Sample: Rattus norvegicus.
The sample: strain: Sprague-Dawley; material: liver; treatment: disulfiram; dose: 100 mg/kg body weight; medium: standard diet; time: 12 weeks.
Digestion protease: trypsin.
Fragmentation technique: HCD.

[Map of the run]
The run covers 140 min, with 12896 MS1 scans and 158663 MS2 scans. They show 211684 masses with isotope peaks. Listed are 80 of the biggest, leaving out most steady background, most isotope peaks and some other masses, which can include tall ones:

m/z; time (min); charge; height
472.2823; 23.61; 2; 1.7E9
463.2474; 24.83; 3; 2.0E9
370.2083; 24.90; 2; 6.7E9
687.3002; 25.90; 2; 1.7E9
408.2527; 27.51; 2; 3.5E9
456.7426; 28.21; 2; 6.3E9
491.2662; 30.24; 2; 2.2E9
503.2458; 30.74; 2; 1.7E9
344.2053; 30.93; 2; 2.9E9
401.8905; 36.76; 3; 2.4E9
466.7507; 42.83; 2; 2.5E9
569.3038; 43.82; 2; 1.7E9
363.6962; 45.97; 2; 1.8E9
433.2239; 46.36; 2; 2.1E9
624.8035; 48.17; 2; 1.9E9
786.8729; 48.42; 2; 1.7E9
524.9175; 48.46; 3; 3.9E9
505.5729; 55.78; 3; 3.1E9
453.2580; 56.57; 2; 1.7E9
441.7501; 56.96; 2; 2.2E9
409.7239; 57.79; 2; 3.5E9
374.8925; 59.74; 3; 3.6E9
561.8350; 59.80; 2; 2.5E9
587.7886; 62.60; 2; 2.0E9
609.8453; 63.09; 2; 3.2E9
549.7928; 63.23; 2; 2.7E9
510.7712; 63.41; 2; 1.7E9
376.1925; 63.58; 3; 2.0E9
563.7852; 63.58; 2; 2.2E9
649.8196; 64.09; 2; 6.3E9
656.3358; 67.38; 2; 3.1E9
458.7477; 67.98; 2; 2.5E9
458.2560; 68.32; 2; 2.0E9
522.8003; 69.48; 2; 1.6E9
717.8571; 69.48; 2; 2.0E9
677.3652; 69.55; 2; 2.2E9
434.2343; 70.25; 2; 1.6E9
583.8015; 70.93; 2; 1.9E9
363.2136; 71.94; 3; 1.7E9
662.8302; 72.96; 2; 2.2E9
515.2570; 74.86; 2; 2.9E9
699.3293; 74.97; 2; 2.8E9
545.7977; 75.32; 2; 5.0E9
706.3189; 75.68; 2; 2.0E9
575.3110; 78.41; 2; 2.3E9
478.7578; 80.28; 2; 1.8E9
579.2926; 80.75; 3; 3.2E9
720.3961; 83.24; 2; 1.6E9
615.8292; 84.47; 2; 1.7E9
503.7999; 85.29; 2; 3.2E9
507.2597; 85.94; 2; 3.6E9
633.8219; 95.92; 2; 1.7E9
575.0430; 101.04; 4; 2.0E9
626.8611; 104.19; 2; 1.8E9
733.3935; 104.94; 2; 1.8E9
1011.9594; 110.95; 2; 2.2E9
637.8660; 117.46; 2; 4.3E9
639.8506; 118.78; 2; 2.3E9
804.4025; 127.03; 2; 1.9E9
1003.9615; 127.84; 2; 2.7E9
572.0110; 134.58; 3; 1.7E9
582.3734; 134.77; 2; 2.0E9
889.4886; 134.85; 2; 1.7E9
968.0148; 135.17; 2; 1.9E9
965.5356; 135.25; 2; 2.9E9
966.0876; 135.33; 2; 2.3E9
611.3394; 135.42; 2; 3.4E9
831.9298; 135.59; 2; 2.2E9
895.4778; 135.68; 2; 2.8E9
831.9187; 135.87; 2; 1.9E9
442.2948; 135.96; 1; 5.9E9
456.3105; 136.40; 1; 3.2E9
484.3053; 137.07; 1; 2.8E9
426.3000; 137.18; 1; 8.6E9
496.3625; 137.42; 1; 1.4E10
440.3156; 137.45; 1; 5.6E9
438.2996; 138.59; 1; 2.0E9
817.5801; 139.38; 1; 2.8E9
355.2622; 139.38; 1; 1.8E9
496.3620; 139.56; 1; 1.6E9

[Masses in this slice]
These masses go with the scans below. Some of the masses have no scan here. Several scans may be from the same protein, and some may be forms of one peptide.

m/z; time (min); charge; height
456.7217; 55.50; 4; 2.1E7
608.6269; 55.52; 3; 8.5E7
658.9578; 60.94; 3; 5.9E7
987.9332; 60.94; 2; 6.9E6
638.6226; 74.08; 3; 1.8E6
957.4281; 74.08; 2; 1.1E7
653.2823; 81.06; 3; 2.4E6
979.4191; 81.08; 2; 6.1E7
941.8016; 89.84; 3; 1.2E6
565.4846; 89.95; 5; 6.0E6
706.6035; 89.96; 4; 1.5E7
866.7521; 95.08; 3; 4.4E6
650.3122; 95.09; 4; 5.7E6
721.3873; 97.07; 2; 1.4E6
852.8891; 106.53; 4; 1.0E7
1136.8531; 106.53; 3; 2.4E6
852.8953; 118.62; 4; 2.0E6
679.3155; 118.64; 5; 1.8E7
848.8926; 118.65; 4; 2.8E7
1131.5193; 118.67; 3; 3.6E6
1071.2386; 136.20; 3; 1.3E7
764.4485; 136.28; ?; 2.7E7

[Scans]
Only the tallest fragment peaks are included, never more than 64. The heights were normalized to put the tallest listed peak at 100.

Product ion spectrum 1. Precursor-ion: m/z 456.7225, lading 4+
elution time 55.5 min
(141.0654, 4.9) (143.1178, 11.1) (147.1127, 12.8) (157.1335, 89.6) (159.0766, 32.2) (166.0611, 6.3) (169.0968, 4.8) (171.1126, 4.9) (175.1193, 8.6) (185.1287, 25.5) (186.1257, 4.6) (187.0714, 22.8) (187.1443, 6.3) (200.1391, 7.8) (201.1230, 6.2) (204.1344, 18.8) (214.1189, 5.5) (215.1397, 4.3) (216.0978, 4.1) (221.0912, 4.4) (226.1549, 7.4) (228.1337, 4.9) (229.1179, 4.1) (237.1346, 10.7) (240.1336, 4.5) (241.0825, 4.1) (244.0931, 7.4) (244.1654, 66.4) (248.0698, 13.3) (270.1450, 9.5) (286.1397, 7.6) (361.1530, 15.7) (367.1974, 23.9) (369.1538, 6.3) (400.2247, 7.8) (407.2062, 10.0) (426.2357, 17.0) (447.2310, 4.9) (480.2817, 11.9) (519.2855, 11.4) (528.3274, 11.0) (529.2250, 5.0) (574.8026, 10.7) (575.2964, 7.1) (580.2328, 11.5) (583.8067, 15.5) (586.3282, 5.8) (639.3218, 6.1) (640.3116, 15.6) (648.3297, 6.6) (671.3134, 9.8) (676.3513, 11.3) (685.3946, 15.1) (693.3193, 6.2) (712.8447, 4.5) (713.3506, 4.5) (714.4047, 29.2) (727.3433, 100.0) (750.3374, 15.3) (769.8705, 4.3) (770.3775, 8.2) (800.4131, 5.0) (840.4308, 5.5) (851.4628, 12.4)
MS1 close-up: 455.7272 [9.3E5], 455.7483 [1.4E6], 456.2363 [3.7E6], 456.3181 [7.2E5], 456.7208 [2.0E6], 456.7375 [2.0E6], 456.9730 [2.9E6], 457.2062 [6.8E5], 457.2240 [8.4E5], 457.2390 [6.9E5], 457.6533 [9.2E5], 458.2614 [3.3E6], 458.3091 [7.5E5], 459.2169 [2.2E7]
Peak assignments:
244.1654 → y2
159.0766 → a2
714.4047 → y5
187.0714 → b2
426.2357 → y6^2
583.8067 → y9^2
147.1127 → y1
851.4628 → y6
519.2855 → y8^2
528.3274 → y4
574.8026 → y9-H2O^2
286.1397 → b3
226.1549 → y2-H2O
575.2964 → y9-NH3^2
648.3297 → y10^2
639.3218 → y10-H2O^2
529.2250 → b5
713.3506 → y11^2 13C
712.8447 → y11^2
769.8705 → y12^2
Proposed sequence: DAVNEEESVHWQRPK [firm, 99%]

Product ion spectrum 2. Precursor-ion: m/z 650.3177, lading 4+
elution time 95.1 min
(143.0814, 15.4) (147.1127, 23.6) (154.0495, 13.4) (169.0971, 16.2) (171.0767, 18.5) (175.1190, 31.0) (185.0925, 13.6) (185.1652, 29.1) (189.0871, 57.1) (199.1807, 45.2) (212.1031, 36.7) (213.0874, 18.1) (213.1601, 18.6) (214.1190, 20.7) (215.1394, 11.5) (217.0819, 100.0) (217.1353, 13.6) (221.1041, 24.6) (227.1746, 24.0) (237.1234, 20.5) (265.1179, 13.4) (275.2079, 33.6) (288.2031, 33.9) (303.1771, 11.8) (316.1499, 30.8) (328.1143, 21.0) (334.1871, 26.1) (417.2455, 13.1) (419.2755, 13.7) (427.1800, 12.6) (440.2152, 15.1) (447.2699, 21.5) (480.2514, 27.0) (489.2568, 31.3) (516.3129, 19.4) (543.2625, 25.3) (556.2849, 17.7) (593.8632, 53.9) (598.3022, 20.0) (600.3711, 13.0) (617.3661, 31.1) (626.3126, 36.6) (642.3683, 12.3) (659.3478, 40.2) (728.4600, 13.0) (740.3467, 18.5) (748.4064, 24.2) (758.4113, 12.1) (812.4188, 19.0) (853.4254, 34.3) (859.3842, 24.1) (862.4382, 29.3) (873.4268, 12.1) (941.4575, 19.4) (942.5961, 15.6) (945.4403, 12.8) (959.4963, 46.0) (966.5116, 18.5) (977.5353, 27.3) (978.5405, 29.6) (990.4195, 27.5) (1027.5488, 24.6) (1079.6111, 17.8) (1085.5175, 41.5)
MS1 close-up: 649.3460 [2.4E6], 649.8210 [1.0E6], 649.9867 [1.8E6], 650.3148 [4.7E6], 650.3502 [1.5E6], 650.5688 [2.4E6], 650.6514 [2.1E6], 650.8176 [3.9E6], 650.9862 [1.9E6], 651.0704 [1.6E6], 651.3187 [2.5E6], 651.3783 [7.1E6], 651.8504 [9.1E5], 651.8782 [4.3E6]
Peak assignments:
217.0819 → b2
189.0871 → a2
1085.5175 → y18^2
626.3126 → y4
489.2568 → y3
175.1190 → y1
316.1499 → b3
941.4575 → y7
812.4188 → y6
303.1771 → y2
Proposed sequence: SEVLESLNKDAVNEEESVHWQR [good, 90%]

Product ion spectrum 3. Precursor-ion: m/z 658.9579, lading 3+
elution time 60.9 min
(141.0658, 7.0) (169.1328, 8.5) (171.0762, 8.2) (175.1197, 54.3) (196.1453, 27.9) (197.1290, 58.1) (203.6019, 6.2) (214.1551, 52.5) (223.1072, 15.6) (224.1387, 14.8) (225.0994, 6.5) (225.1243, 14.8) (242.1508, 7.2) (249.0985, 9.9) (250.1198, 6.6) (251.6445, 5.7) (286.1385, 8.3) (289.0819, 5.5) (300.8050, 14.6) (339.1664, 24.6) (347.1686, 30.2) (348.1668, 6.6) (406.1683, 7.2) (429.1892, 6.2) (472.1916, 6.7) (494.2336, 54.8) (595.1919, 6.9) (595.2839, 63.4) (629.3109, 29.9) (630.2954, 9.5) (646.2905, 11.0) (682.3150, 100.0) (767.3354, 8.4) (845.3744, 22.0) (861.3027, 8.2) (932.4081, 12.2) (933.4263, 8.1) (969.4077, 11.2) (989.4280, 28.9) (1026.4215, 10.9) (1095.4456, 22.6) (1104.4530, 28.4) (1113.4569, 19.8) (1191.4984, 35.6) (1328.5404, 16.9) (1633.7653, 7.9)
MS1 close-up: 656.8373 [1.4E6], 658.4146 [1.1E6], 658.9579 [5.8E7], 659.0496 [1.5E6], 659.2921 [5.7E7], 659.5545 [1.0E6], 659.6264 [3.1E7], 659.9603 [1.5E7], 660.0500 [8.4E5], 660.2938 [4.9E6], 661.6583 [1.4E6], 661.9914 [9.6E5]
Peak assignments:
682.3150 → y6
595.2839 → y5
494.2336 → y4
175.1197 → y1
214.1551 → a2
1191.4984 → y11
347.1686 → y3
629.3109 → b5-H2O
989.4280 → y9
1104.4530 → y10
339.1664 → b3-NH3
845.3744 → y7
1113.4569 → b10-NH3
1328.5404 → y12
225.1243 → b2-NH3
224.1387 → b2-H2O
932.4081 → y8
969.4077 → b8-NH3
1026.4215 → b9-NH3
630.2954 → b5-NH3
767.3354 → b6-NH3
406.1683 → internal NYQ
242.1508 → b2
225.0994 → internal HS
429.1892 → internal YQH
Proposed sequence: QLNYQHSDGSYSTFGDR [firm, 99%]

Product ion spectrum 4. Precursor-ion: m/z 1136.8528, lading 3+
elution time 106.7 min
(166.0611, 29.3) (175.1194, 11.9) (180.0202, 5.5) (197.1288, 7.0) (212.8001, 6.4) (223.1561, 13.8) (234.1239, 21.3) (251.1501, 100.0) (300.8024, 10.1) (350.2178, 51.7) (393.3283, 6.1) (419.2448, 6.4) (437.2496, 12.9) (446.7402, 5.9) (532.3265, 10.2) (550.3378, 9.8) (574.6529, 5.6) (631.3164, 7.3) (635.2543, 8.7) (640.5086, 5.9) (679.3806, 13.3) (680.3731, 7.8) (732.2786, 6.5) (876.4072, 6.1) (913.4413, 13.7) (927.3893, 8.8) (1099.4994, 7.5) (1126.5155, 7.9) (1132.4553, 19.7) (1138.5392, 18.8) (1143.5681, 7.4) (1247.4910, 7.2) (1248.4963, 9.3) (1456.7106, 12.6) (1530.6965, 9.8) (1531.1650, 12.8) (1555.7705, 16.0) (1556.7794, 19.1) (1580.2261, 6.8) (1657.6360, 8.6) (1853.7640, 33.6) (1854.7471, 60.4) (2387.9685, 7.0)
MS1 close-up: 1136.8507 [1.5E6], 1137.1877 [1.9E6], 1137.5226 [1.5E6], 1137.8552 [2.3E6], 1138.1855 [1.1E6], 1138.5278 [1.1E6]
Peak assignments:
251.1501 → b2
350.2178 → b3
1853.7640 → y16
1132.4553 → y9
1556.7794 → b14 13C
1555.7705 → b14
223.1561 → a2
913.4413 → b8
679.3806 → b6
437.2496 → b4
1456.7106 → b13
175.1194 → y1
532.3265 → b5-H2O
550.3378 → b5
1248.4963 → y10 13C
927.3893 → y16^2
635.2543 → y5
1657.6360 → y14
1247.4910 → y10
197.1288 → internal VP
419.2448 → b4-H2O
Proposed sequence: IHVSLEM[Oxidation]SPDFLAVPVGSHEDSHC[Carbamidomethyl]IC[Carbamidomethyl]GNER [good, 90%]

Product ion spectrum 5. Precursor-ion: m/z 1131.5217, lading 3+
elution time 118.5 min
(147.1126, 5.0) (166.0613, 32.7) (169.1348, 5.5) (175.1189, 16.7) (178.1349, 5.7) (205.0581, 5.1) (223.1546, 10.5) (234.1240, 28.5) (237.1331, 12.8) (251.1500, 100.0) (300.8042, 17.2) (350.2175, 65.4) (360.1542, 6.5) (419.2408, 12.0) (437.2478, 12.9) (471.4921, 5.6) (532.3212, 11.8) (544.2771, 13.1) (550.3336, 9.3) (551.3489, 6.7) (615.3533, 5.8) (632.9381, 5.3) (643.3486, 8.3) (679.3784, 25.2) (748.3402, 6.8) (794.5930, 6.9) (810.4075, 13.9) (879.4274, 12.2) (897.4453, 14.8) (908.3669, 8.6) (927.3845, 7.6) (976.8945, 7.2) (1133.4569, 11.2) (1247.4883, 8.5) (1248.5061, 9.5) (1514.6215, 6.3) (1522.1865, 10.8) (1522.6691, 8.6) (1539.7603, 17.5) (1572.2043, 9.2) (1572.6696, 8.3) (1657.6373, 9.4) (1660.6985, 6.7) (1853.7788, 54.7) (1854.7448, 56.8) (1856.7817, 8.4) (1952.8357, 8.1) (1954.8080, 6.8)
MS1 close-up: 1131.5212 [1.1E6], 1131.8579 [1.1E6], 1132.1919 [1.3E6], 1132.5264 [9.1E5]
Relative to scan 4, this peptide measures about 15.99 Da lighter. Shared peaks include that scan's b4, b5, b6, y1, y10, y14, y16 and y16^2. Shifted by that mass: scan 4's b8 to 897.4453, b14 to 1539.7603.
Peak assignments:
251.1500 → b2
350.2175 → b3
1853.7788 → y16
679.3784 → b6
1539.7603 → b14
175.1189 → y1
897.4453 → b8
810.4075 → b7
544.2771 → internal PDFLA
437.2478 → b4
237.1331 → internal HV
879.4274 → b8-H2O
419.2408 → b4-H2O
532.3212 → b5-H2O
1522.1865 → y27^2
223.1546 → a2
1657.6373 → y14
550.3336 → b5
908.3669 → y7
1247.4883 → y10
1952.8357 → y17
927.3845 → y16^2
748.3402 → y6
360.1542 → internal PDF
Proposed sequence: IHVSLEMSPDFLAVPVGSHEDSHC[Carbamidomethyl]IC[Carbamidomethyl]GNER [good, 90%]

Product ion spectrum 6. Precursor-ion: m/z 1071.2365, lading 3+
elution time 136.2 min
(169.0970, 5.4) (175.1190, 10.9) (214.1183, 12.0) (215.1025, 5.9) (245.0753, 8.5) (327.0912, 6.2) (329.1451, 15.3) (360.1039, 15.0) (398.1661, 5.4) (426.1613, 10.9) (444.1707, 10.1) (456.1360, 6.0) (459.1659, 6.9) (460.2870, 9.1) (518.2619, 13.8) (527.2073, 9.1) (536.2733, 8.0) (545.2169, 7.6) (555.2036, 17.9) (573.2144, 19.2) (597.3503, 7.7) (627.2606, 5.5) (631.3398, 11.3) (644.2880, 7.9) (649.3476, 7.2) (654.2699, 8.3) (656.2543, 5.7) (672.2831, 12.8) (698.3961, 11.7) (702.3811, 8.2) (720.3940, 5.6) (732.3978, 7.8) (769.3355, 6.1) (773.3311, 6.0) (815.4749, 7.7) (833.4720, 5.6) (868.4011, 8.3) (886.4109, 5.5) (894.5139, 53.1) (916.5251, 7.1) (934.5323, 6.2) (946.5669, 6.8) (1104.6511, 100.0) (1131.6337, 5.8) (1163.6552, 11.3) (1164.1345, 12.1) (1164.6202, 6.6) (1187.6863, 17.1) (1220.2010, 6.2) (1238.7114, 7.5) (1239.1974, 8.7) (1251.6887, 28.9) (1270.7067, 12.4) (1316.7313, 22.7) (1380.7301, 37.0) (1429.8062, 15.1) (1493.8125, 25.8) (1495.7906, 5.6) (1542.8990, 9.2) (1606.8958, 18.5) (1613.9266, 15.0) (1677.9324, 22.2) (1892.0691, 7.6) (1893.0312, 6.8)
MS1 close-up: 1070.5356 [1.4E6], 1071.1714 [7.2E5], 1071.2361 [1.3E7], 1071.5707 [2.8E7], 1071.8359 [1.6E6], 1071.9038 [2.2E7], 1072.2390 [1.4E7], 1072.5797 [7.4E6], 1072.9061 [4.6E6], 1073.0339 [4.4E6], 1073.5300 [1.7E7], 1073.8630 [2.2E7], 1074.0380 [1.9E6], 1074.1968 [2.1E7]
Peak assignments:
1104.6511 → y10
894.5139 → y8
1380.7301 → y12
1251.6887 → y11
1493.8125 → y13
1316.7313 → y12-CH4SO
1677.9324 → y15
573.2144 → b6
1606.8958 → y14
555.2036 → b6-H2O
1187.6863 → y11-CH4SO
329.1451 → b4
1429.8062 → y13-CH4SO
1613.9266 → y15-CH4SO
360.1039 → internal DDE
672.2831 → b7
1270.7067 → y23^2
214.1183 → b3
698.3961 → y6
426.1613 → b5-H2O
175.1190 → y1
444.1707 → b5
1542.8990 → y14-CH4SO
460.2870 → y4
245.0753 → internal DE
868.4011 → b9-H2O
654.2699 → b7-H2O
644.2880 → a7
597.3503 → y5
545.2169 → a6
1892.0691 → y17
1238.7114 → y23-CH4SO^2
773.3311 → b8
215.1025 → internal VD
886.4109 → b9
Proposed sequence: GGVDDEVTLSAYITIALLEM[Oxidation]PLPVTHSVVR [firm, 99%]

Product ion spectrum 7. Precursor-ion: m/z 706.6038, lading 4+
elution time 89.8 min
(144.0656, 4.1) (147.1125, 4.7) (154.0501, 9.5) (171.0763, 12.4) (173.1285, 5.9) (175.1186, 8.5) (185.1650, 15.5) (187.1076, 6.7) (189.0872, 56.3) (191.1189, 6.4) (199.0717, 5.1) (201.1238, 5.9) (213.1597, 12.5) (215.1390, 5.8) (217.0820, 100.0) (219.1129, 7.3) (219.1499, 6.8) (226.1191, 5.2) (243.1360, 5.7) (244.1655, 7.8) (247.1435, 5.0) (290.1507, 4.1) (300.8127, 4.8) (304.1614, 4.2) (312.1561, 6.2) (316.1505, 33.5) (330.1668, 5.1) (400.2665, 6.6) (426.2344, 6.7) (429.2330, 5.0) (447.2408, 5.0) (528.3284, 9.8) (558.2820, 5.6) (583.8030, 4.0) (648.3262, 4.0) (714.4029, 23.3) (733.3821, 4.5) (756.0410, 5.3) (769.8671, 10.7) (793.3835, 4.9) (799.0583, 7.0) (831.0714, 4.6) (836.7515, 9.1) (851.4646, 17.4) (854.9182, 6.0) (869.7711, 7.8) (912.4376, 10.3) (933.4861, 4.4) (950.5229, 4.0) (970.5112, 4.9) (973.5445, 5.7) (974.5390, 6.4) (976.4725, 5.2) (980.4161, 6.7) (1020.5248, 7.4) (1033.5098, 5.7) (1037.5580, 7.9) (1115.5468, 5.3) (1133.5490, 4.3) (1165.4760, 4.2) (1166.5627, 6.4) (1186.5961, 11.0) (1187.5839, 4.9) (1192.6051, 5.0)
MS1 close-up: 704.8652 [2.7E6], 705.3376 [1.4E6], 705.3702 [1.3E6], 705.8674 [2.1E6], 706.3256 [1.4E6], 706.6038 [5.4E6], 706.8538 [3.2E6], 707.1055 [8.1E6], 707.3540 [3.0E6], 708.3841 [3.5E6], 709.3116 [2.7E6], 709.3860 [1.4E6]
Compared with scan 2, the neutral mass is about 225.14 Da heavier. The peaks in common include scan 2's b2 and b3. Moved by the same mass: that scan's y1 to 400.2665 (y3 here), y2 to 528.3284 (y4 here), y3 to 714.4029 (y5 here), y4 to 851.4646 (y6 here), y6 to 1037.5580 (y8 here).
Peak assignments:
217.0820 → b2
189.0872 → a2
316.1505 → b3
714.4029 → y5
851.4646 → y6
185.1650 → internal VL-CO
213.1597 → internal VL
1186.5961 → b11
769.8671 → y12^2
912.4376 → y15^2
528.3284 → y4
836.7515 → y21^3
1037.5580 → y8
244.1655 → y2
869.7711 → y22^3
1020.5248 → y8-NH3
799.0583 → y20^3
187.1076 → internal SV
426.2344 → y6^2
400.2665 → y3
312.1561 → internal LES-H2O
854.9182 → y14^2
173.1285 → internal SL-CO
201.1238 → internal SL
1033.5098 → y17^2
558.2820 → b5
1115.5468 → b10
756.0410 → y19^3
976.4725 → y16^2
330.1668 → internal LES
199.0717 → b2-H2O
429.2330 → b4
147.1125 → y1
1133.5490 → y19^2
583.8030 → y9^2
648.3262 → y10^2
950.5229 → y7
Proposed sequence: SEVLESLNKDAVNEEESVHWQRPK [firm, 99%]

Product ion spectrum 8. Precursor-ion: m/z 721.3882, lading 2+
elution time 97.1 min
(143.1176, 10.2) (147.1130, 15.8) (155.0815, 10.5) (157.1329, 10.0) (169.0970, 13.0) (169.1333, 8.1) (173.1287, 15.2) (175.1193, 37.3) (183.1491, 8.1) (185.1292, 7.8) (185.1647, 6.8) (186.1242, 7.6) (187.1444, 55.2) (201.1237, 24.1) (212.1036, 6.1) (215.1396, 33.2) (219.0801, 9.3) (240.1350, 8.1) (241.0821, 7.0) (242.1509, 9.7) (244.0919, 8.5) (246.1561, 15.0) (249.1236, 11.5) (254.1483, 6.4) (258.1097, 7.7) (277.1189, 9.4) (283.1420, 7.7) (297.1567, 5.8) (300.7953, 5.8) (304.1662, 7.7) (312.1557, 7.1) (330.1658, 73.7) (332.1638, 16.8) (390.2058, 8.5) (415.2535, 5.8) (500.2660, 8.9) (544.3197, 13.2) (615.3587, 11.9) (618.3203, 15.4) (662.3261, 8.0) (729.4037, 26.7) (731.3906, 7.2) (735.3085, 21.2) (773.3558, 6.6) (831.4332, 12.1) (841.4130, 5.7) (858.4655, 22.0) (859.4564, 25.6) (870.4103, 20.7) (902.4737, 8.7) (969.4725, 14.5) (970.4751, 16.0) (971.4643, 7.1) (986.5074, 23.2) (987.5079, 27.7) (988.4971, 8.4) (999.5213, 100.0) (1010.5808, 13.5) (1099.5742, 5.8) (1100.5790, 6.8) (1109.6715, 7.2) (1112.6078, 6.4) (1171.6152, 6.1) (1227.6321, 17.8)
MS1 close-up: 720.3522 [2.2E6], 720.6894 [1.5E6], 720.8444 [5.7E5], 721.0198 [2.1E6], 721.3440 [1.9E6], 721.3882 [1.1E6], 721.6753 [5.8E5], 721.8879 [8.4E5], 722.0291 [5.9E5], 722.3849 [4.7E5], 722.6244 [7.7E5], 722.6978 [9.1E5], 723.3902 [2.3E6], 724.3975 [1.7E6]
Peak assignments:
999.5213 → y10
330.1658 → b3
187.1444 → a2
175.1193 → y1
215.1396 → b2
1227.6321 → y12
618.3203 → y6
246.1561 → y2
169.0970 → internal PA
831.4332 → y8
500.2660 → y10^2
902.4737 → y9
390.2058 → y4
283.1420 → internal PAN
312.1557 → b3-H2O
1112.6078 → y11
Proposed sequence: TLDLPANVVEGSAR [firm, 99%]

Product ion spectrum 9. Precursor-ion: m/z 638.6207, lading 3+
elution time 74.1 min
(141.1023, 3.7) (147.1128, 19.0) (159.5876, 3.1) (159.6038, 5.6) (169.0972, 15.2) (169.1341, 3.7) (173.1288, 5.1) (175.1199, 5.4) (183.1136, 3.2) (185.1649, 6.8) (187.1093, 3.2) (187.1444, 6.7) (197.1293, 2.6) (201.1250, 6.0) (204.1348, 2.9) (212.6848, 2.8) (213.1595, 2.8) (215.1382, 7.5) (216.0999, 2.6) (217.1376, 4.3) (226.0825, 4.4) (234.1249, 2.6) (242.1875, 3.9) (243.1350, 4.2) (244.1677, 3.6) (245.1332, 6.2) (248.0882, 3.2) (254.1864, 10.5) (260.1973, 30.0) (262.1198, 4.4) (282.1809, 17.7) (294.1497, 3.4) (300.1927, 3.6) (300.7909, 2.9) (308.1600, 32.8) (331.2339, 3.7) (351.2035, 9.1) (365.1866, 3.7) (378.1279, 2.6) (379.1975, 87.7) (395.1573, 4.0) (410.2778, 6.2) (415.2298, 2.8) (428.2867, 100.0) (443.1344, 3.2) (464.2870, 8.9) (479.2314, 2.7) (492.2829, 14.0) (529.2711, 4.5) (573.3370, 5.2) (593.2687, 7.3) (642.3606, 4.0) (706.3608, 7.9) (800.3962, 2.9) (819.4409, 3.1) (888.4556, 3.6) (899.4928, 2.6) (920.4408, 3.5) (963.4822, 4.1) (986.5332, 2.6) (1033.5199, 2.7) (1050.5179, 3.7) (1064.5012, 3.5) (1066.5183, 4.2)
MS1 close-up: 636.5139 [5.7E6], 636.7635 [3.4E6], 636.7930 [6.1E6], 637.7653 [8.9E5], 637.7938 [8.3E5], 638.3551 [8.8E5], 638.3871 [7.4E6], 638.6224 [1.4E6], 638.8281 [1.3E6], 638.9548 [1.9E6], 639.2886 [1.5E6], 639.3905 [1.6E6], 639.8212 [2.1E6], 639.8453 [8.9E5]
Peak assignments:
147.1128 → y1
706.3608 → y6
593.2687 → y5
529.2711 → y5-CH4SO
226.0825 → b2-H2O
963.4822 → y9
642.3606 → y6-CH4SO
365.1866 → y3
1050.5179 → y10
888.4556 → y8-H2O
294.1497 → y2
443.1344 → b4-H2O
819.4409 → y7
415.2298 → y4-CH4SO
479.2314 → y4
216.0999 → a2
986.5332 → y10-CH4SO
899.4928 → y9-CH4SO
Proposed sequence: ENGC[Carbamidomethyl]FQQSGSLLNNAM[Oxidation]K [good, 90%]

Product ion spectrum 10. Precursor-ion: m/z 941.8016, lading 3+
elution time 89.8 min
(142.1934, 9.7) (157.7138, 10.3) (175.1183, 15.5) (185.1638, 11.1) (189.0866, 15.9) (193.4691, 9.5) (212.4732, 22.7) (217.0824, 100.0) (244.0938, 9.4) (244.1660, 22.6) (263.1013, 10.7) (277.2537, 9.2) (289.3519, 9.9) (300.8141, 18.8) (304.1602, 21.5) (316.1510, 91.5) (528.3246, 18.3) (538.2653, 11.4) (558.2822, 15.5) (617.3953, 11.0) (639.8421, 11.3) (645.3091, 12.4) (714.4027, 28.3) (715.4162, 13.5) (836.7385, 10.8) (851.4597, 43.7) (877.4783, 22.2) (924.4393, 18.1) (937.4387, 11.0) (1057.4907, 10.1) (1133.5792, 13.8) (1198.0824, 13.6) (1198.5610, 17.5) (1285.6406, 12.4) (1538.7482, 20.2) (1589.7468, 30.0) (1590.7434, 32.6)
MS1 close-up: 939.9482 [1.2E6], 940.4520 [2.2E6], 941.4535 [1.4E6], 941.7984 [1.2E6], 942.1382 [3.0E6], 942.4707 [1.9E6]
The same neutral mass as scan 7, in a different charge state and at about the same time. Shared peaks include scan 7's b2, b3, b5, y2, y4, y5 and y6.
Peak assignments:
217.0824 → b2
316.1510 → b3
851.4597 → y6
714.4027 → y5
244.1660 → y2
1538.7482 → y12
528.3246 → y4
189.0866 → a2
558.2822 → b5
1133.5792 → y19^2
1198.0824 → y20^2
1285.6406 → b12
645.3091 → b6
937.4387 → b17^2
244.0938 → internal NE
Proposed sequence: SEVLESLNKDAVNEEESVHWQRPK [good, 90%]

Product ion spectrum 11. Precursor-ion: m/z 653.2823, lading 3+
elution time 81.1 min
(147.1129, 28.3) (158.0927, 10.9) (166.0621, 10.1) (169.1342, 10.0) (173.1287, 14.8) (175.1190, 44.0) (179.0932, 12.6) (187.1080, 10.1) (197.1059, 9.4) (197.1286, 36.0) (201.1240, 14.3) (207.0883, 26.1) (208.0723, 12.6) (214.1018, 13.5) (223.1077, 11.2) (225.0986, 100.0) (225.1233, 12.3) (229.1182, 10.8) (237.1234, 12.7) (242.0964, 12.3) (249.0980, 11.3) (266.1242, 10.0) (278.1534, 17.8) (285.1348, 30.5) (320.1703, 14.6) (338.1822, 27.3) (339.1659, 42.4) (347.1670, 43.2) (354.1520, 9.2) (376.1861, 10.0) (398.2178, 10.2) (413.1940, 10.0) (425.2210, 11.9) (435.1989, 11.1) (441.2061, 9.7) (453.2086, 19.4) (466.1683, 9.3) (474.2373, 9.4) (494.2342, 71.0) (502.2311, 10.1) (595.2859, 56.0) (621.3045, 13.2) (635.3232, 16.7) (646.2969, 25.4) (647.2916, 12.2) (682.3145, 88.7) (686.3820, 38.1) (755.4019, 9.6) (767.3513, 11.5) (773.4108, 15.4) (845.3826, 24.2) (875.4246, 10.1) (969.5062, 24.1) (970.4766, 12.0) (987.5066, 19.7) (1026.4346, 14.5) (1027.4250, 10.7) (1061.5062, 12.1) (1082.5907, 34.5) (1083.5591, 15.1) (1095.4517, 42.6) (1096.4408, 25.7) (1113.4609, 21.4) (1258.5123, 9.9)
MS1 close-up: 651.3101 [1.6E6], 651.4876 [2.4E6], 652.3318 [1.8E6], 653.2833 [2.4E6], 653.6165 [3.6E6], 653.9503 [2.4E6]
Compared with scan 3, the neutral mass is about 17.03 Da lighter. The peaks in common include that scan's y1, y3, y4, y5, y6 and y7. Moved by the same mass: scan 3's b2 to 225.1233.
Peak assignments:
225.0986 → internal HS
682.3145 → y6
494.2342 → y4
595.2859 → y5
175.1190 → y1
347.1670 → y3
1095.4517 → b10-H2O
339.1659 → b3
197.1286 → a2
207.0883 → internal HS-H2O
1096.4408 → b10-NH3
845.3826 → y7
1113.4609 → b10
1026.4346 → b9
225.1233 → b2
767.3513 → b6
158.0927 → y1-NH3
502.2311 → b4
266.1242 → internal QH
1258.5123 → b11-H2O
474.2373 → a4
Proposed sequence: [Gln->pyro-Glu]-QLNYQHSDGSYSTFGDR [firm, 99%]

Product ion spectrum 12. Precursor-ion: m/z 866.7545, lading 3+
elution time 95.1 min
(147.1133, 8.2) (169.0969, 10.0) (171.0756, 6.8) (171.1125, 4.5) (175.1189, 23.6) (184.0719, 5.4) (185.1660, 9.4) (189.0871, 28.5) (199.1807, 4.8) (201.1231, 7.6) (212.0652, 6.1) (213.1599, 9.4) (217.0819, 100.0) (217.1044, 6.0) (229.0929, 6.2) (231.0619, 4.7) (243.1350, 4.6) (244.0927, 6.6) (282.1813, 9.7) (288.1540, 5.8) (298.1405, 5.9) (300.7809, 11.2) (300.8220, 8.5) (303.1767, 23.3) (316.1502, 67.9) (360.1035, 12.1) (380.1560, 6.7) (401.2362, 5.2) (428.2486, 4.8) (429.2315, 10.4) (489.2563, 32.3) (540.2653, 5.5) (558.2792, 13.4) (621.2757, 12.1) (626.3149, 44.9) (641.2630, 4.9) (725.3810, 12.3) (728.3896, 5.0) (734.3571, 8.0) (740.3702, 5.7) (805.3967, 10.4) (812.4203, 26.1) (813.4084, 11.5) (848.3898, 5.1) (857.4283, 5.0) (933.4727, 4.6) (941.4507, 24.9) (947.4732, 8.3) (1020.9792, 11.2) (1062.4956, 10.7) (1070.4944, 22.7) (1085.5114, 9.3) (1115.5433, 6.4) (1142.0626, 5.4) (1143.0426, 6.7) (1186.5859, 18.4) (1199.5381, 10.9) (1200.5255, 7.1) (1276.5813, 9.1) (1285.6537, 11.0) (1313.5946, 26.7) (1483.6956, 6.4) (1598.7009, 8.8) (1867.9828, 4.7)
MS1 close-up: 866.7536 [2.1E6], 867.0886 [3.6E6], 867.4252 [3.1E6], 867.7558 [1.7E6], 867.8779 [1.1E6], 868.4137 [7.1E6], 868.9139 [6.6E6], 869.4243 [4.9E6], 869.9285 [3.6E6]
The same neutral mass as scan 2, in a different charge state and at about the same time. Shared peaks include that scan's b3, y1, y2, y3, y4, y6, y7 and y18^2.
Peak assignments:
217.0819 → b2
316.1502 → b3
626.3149 → y4
489.2563 → y3
189.0871 → a2
1313.5946 → y10
812.4203 → y6
941.4507 → y7
175.1189 → y1
303.1767 → y2
1070.4944 → y8
1186.5859 → b11
558.2792 → b5
725.3810 → y5
1020.9792 → y17^2
1285.6537 → b12
1199.5381 → y9
429.2315 → b4
213.1599 → internal VL
185.1660 → internal VL-CO
1085.5114 → y18^2
1598.7009 → y13
201.1231 → internal SL
244.0927 → internal NE
1115.5433 → b10
1483.6956 → y12
298.1405 → b3-H2O
288.1540 → a3
740.3702 → b7-H2O
540.2653 → b5-H2O
1142.0626 → y19^2
401.2362 → a4
243.1350 → internal LE
171.1125 → internal AV
Proposed sequence: SEVLESLNKDAVNEEESVHWQR [firm, 99%]

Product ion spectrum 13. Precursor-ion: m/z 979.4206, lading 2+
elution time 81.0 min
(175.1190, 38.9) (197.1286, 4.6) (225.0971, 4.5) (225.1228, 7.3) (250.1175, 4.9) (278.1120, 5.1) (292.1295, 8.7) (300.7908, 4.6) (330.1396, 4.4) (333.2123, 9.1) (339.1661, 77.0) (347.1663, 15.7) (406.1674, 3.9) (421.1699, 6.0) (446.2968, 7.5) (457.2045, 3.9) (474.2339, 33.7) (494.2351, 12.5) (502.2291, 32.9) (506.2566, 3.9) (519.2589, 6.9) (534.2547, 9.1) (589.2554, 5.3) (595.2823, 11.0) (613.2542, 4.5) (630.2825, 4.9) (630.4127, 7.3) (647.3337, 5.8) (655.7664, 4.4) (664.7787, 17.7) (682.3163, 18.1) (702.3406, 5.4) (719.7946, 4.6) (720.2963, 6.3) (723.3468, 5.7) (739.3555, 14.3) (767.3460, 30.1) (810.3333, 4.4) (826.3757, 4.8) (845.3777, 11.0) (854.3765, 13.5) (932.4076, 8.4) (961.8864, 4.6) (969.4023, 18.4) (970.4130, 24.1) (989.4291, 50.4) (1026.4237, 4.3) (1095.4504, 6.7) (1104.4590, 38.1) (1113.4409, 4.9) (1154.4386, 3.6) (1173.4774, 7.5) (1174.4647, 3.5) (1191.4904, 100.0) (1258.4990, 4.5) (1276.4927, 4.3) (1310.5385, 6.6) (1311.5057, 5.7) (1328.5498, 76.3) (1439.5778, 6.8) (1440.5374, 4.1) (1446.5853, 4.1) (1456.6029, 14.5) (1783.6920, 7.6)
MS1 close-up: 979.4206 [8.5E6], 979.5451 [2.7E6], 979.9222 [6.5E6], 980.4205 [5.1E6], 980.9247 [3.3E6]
Same neutral mass as scan 11, at another charge and at about the same time. The peaks in common include scan 11's b6, b9, y1, y3, y4, y5, y6 and y7.
Peak assignments:
1191.4904 → y11
339.1661 → b3
1328.5498 → y12
989.4291 → y9
175.1190 → y1
1104.4590 → y10
474.2339 → a4
502.2291 → b4
767.3460 → b6
970.4130 → parent-H2O^2
969.4023 → b8
682.3163 → y6
664.7787 → y12^2
347.1663 → y3
1456.6029 → y13
739.3555 → a6
854.3765 → b7
494.2351 → y4
595.2823 → y5
845.3777 → y7
292.1295 → internal YQ
932.4076 → y8
1173.4774 → y11-H2O
225.1228 → b2
519.2589 → internal LNYQ
1439.5778 → y13-NH3
1095.4504 → b10-H2O
1310.5385 → y12-H2O
720.2963 → y13-NH3^2
421.1699 → internal TFGD
278.1120 → internal NY
630.2825 → b5
250.1175 → internal NY-CO
719.7946 → y13-H2O^2
197.1286 → a2
1258.4990 → b11-H2O
225.0971 → internal HS
613.2542 → b5-NH3
810.3333 → y14^2
330.1396 → y3-NH3
655.7664 → y12-H2O^2
1026.4237 → b9
1446.5853 → b13-H2O
1174.4647 → y11-NH3
Proposed sequence: [Gln->pyro-Glu]-QLNYQHSDGSYSTFGDR [firm, 99%]

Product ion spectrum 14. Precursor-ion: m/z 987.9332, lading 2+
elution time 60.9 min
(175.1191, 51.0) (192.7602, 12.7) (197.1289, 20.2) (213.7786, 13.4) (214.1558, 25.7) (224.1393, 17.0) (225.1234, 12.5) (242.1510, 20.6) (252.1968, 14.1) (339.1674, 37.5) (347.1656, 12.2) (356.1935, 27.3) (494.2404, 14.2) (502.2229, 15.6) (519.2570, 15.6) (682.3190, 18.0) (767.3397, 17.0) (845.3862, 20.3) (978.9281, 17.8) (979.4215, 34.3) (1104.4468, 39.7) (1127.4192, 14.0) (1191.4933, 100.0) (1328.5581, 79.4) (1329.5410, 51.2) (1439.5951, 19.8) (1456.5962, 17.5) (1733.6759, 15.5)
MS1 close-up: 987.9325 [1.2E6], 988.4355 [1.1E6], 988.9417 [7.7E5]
Same neutral mass as scan 3, at another charge and at about the same time. Recurring here: scan 3's y1, y3, y4, y6, y7, y10, y11 and y12.
Peak assignments:
1191.4933 → y11
1328.5581 → y12
175.1191 → y1
1104.4468 → y10
339.1674 → b3-NH3
979.4215 → parent-NH3^2
356.1935 → b3
214.1558 → a2
242.1510 → b2
845.3862 → y7
1439.5951 → y13-NH3
682.3190 → y6
978.9281 → parent-H2O^2
1456.5962 → y13
224.1393 → b2-H2O
767.3397 → b6-NH3
502.2229 → b4-NH3
519.2570 → b4
494.2404 → y4
225.1234 → b2-NH3
347.1656 → y3
Proposed sequence: QLNYQHSDGSYSTFGDR [firm, 99%]

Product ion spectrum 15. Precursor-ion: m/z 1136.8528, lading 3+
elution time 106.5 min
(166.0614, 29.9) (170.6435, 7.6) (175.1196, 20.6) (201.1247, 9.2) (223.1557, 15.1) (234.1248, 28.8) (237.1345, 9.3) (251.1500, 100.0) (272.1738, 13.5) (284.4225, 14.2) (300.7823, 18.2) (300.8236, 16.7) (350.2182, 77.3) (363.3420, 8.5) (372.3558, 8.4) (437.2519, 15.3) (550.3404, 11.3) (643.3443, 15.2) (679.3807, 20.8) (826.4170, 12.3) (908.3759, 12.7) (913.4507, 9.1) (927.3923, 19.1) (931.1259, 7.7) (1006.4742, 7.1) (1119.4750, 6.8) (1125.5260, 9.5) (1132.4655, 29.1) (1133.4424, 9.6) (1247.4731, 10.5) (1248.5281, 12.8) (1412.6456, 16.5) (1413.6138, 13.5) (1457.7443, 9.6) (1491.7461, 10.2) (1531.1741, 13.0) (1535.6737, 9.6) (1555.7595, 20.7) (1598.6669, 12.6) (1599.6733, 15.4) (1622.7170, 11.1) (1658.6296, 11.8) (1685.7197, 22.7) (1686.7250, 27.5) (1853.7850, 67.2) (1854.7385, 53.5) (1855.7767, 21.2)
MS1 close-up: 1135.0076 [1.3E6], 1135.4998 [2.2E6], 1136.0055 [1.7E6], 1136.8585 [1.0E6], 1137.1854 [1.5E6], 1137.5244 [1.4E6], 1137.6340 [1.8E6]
The same precursor as scan 4 and at about the same time. Shared peaks include scan 4's b6, b8, b14, y1, y9, y10, y16 and y16^2.
Peak assignments:
251.1500 → b2
350.2182 → b3
1853.7850 → y16
1132.4655 → y9
679.3807 → b6
1555.7595 → b14
175.1196 → y1
927.3923 → y16^2
437.2519 → b4
643.3443 → internal PDFLAV
223.1557 → a2
908.3759 → y7
826.4170 → b7
550.3404 → b5
1247.4731 → y10
1125.5260 → b10
237.1345 → internal HV
201.1247 → internal SL
913.4507 → b8
Proposed sequence: IHVSLEM[Oxidation]SPDFLAVPVGSHEDSHC[Carbamidomethyl]IC[Carbamidomethyl]GNER [good, 90%]

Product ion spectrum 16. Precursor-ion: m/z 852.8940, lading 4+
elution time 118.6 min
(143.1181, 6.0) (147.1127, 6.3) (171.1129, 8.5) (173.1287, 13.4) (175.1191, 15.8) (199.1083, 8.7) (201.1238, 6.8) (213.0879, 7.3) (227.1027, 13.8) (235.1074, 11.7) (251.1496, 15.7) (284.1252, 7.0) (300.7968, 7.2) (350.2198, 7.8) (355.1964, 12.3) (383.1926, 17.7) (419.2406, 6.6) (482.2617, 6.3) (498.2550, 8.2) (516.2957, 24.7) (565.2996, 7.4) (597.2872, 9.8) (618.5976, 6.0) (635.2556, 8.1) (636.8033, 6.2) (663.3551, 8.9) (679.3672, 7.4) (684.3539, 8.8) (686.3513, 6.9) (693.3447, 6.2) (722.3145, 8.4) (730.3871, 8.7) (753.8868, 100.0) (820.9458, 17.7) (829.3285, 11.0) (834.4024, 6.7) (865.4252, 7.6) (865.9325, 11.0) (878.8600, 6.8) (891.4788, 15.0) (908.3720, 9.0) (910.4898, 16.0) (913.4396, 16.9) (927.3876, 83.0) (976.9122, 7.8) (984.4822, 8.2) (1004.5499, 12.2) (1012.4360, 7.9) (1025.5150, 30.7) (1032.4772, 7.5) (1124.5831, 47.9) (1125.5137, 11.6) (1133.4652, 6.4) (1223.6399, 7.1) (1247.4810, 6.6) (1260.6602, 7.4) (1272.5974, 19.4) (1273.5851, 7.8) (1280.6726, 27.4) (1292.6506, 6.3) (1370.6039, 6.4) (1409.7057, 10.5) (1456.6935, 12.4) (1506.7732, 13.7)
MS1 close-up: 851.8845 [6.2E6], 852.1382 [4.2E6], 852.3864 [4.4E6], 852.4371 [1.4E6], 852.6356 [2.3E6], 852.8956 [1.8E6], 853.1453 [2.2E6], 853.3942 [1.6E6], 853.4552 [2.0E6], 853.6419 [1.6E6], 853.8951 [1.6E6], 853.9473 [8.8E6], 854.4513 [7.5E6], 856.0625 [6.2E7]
The same neutral mass as scan 4, in a different charge state, but 12 min later. Recurring here: scan 4's b3, b6, b8, b13, y1, y5, y10 and y16^2.
Peak assignments:
927.3876 → y16^2
1272.5974 → b11
913.4396 → b8
175.1191 → y1
251.1496 → b2
1456.6935 → b13
1125.5137 → b10
829.3285 → y14^2
908.3720 → y7
635.2556 → y5
1012.4360 → y18^2
350.2198 → b3
976.9122 → y17^2
679.3672 → b6
878.8600 → y15^2
834.4024 → b23^3
1247.4810 → y10
419.2406 → b4-H2O
693.3447 → b12^2
636.8033 → b11^2
618.5976 → y16^3
Proposed sequence: IHVSLEM[Oxidation]SPDFLAVPVGSHEDSHC[Carbamidomethyl]IC[Carbamidomethyl]GNER [firm, 99%]

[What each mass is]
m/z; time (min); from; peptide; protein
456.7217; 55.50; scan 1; DAVNEEESVHWQRPK; A1m
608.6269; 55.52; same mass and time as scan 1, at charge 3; DAVNEEESVHWQRPK; A1m
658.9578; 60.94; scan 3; QLNYQHSDGSYSTFGDR; A1m
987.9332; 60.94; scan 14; QLNYQHSDGSYSTFGDR; A1m
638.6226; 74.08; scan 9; ENGC[Carbamidomethyl]FQQSGSLLNNAM[Oxidation]K; A1m
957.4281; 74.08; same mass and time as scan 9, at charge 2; ENGC[Carbamidomethyl]FQQSGSLLNNAM[Oxidation]K; A1m
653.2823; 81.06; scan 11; [Gln->pyro-Glu]-QLNYQHSDGSYSTFGDR; A1m
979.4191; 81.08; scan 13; [Gln->pyro-Glu]-QLNYQHSDGSYSTFGDR; A1m
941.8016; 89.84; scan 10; SEVLESLNKDAVNEEESVHWQRPK; A1m
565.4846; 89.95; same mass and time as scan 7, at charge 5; SEVLESLNKDAVNEEESVHWQRPK; A1m
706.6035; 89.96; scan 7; SEVLESLNKDAVNEEESVHWQRPK; A1m
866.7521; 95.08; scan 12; SEVLESLNKDAVNEEESVHWQR; A1m
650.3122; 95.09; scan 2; SEVLESLNKDAVNEEESVHWQR; A1m
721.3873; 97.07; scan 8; TLDLPANVVEGSAR; A1m
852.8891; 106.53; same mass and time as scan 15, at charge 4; IHVSLEM[Oxidation]SPDFLAVPVGSHEDSHC[Carbamidomethyl]IC[Carbamidomethyl]GNER; A1m
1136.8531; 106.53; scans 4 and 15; IHVSLEM[Oxidation]SPDFLAVPVGSHEDSHC[Carbamidomethyl]IC[Carbamidomethyl]GNER; A1m
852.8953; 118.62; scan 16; IHVSLEM[Oxidation]SPDFLAVPVGSHEDSHC[Carbamidomethyl]IC[Carbamidomethyl]GNER; A1m
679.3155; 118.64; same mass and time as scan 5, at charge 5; IHVSLEMSPDFLAVPVGSHEDSHC[Carbamidomethyl]IC[Carbamidomethyl]GNER; A1m
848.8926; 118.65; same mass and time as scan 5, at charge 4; IHVSLEMSPDFLAVPVGSHEDSHC[Carbamidomethyl]IC[Carbamidomethyl]GNER; A1m
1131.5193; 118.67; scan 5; IHVSLEMSPDFLAVPVGSHEDSHC[Carbamidomethyl]IC[Carbamidomethyl]GNER; A1m
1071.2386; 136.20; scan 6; GGVDDEVTLSAYITIALLEM[Oxidation]PLPVTHSVVR; A1m
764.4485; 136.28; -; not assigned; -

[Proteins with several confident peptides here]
- Scans 1, 2, 3, 4, 5, 6, 7, 8, 9, 10, 11, 12, 13, 14, 15 and 16: 8 peptides of Alpha-1-macroglobulin (A1m, Q63041). These scans cover residues 838-867, 946-959, 1029-1045, 1091-1137 and 1178-1201 of its 1500 residues.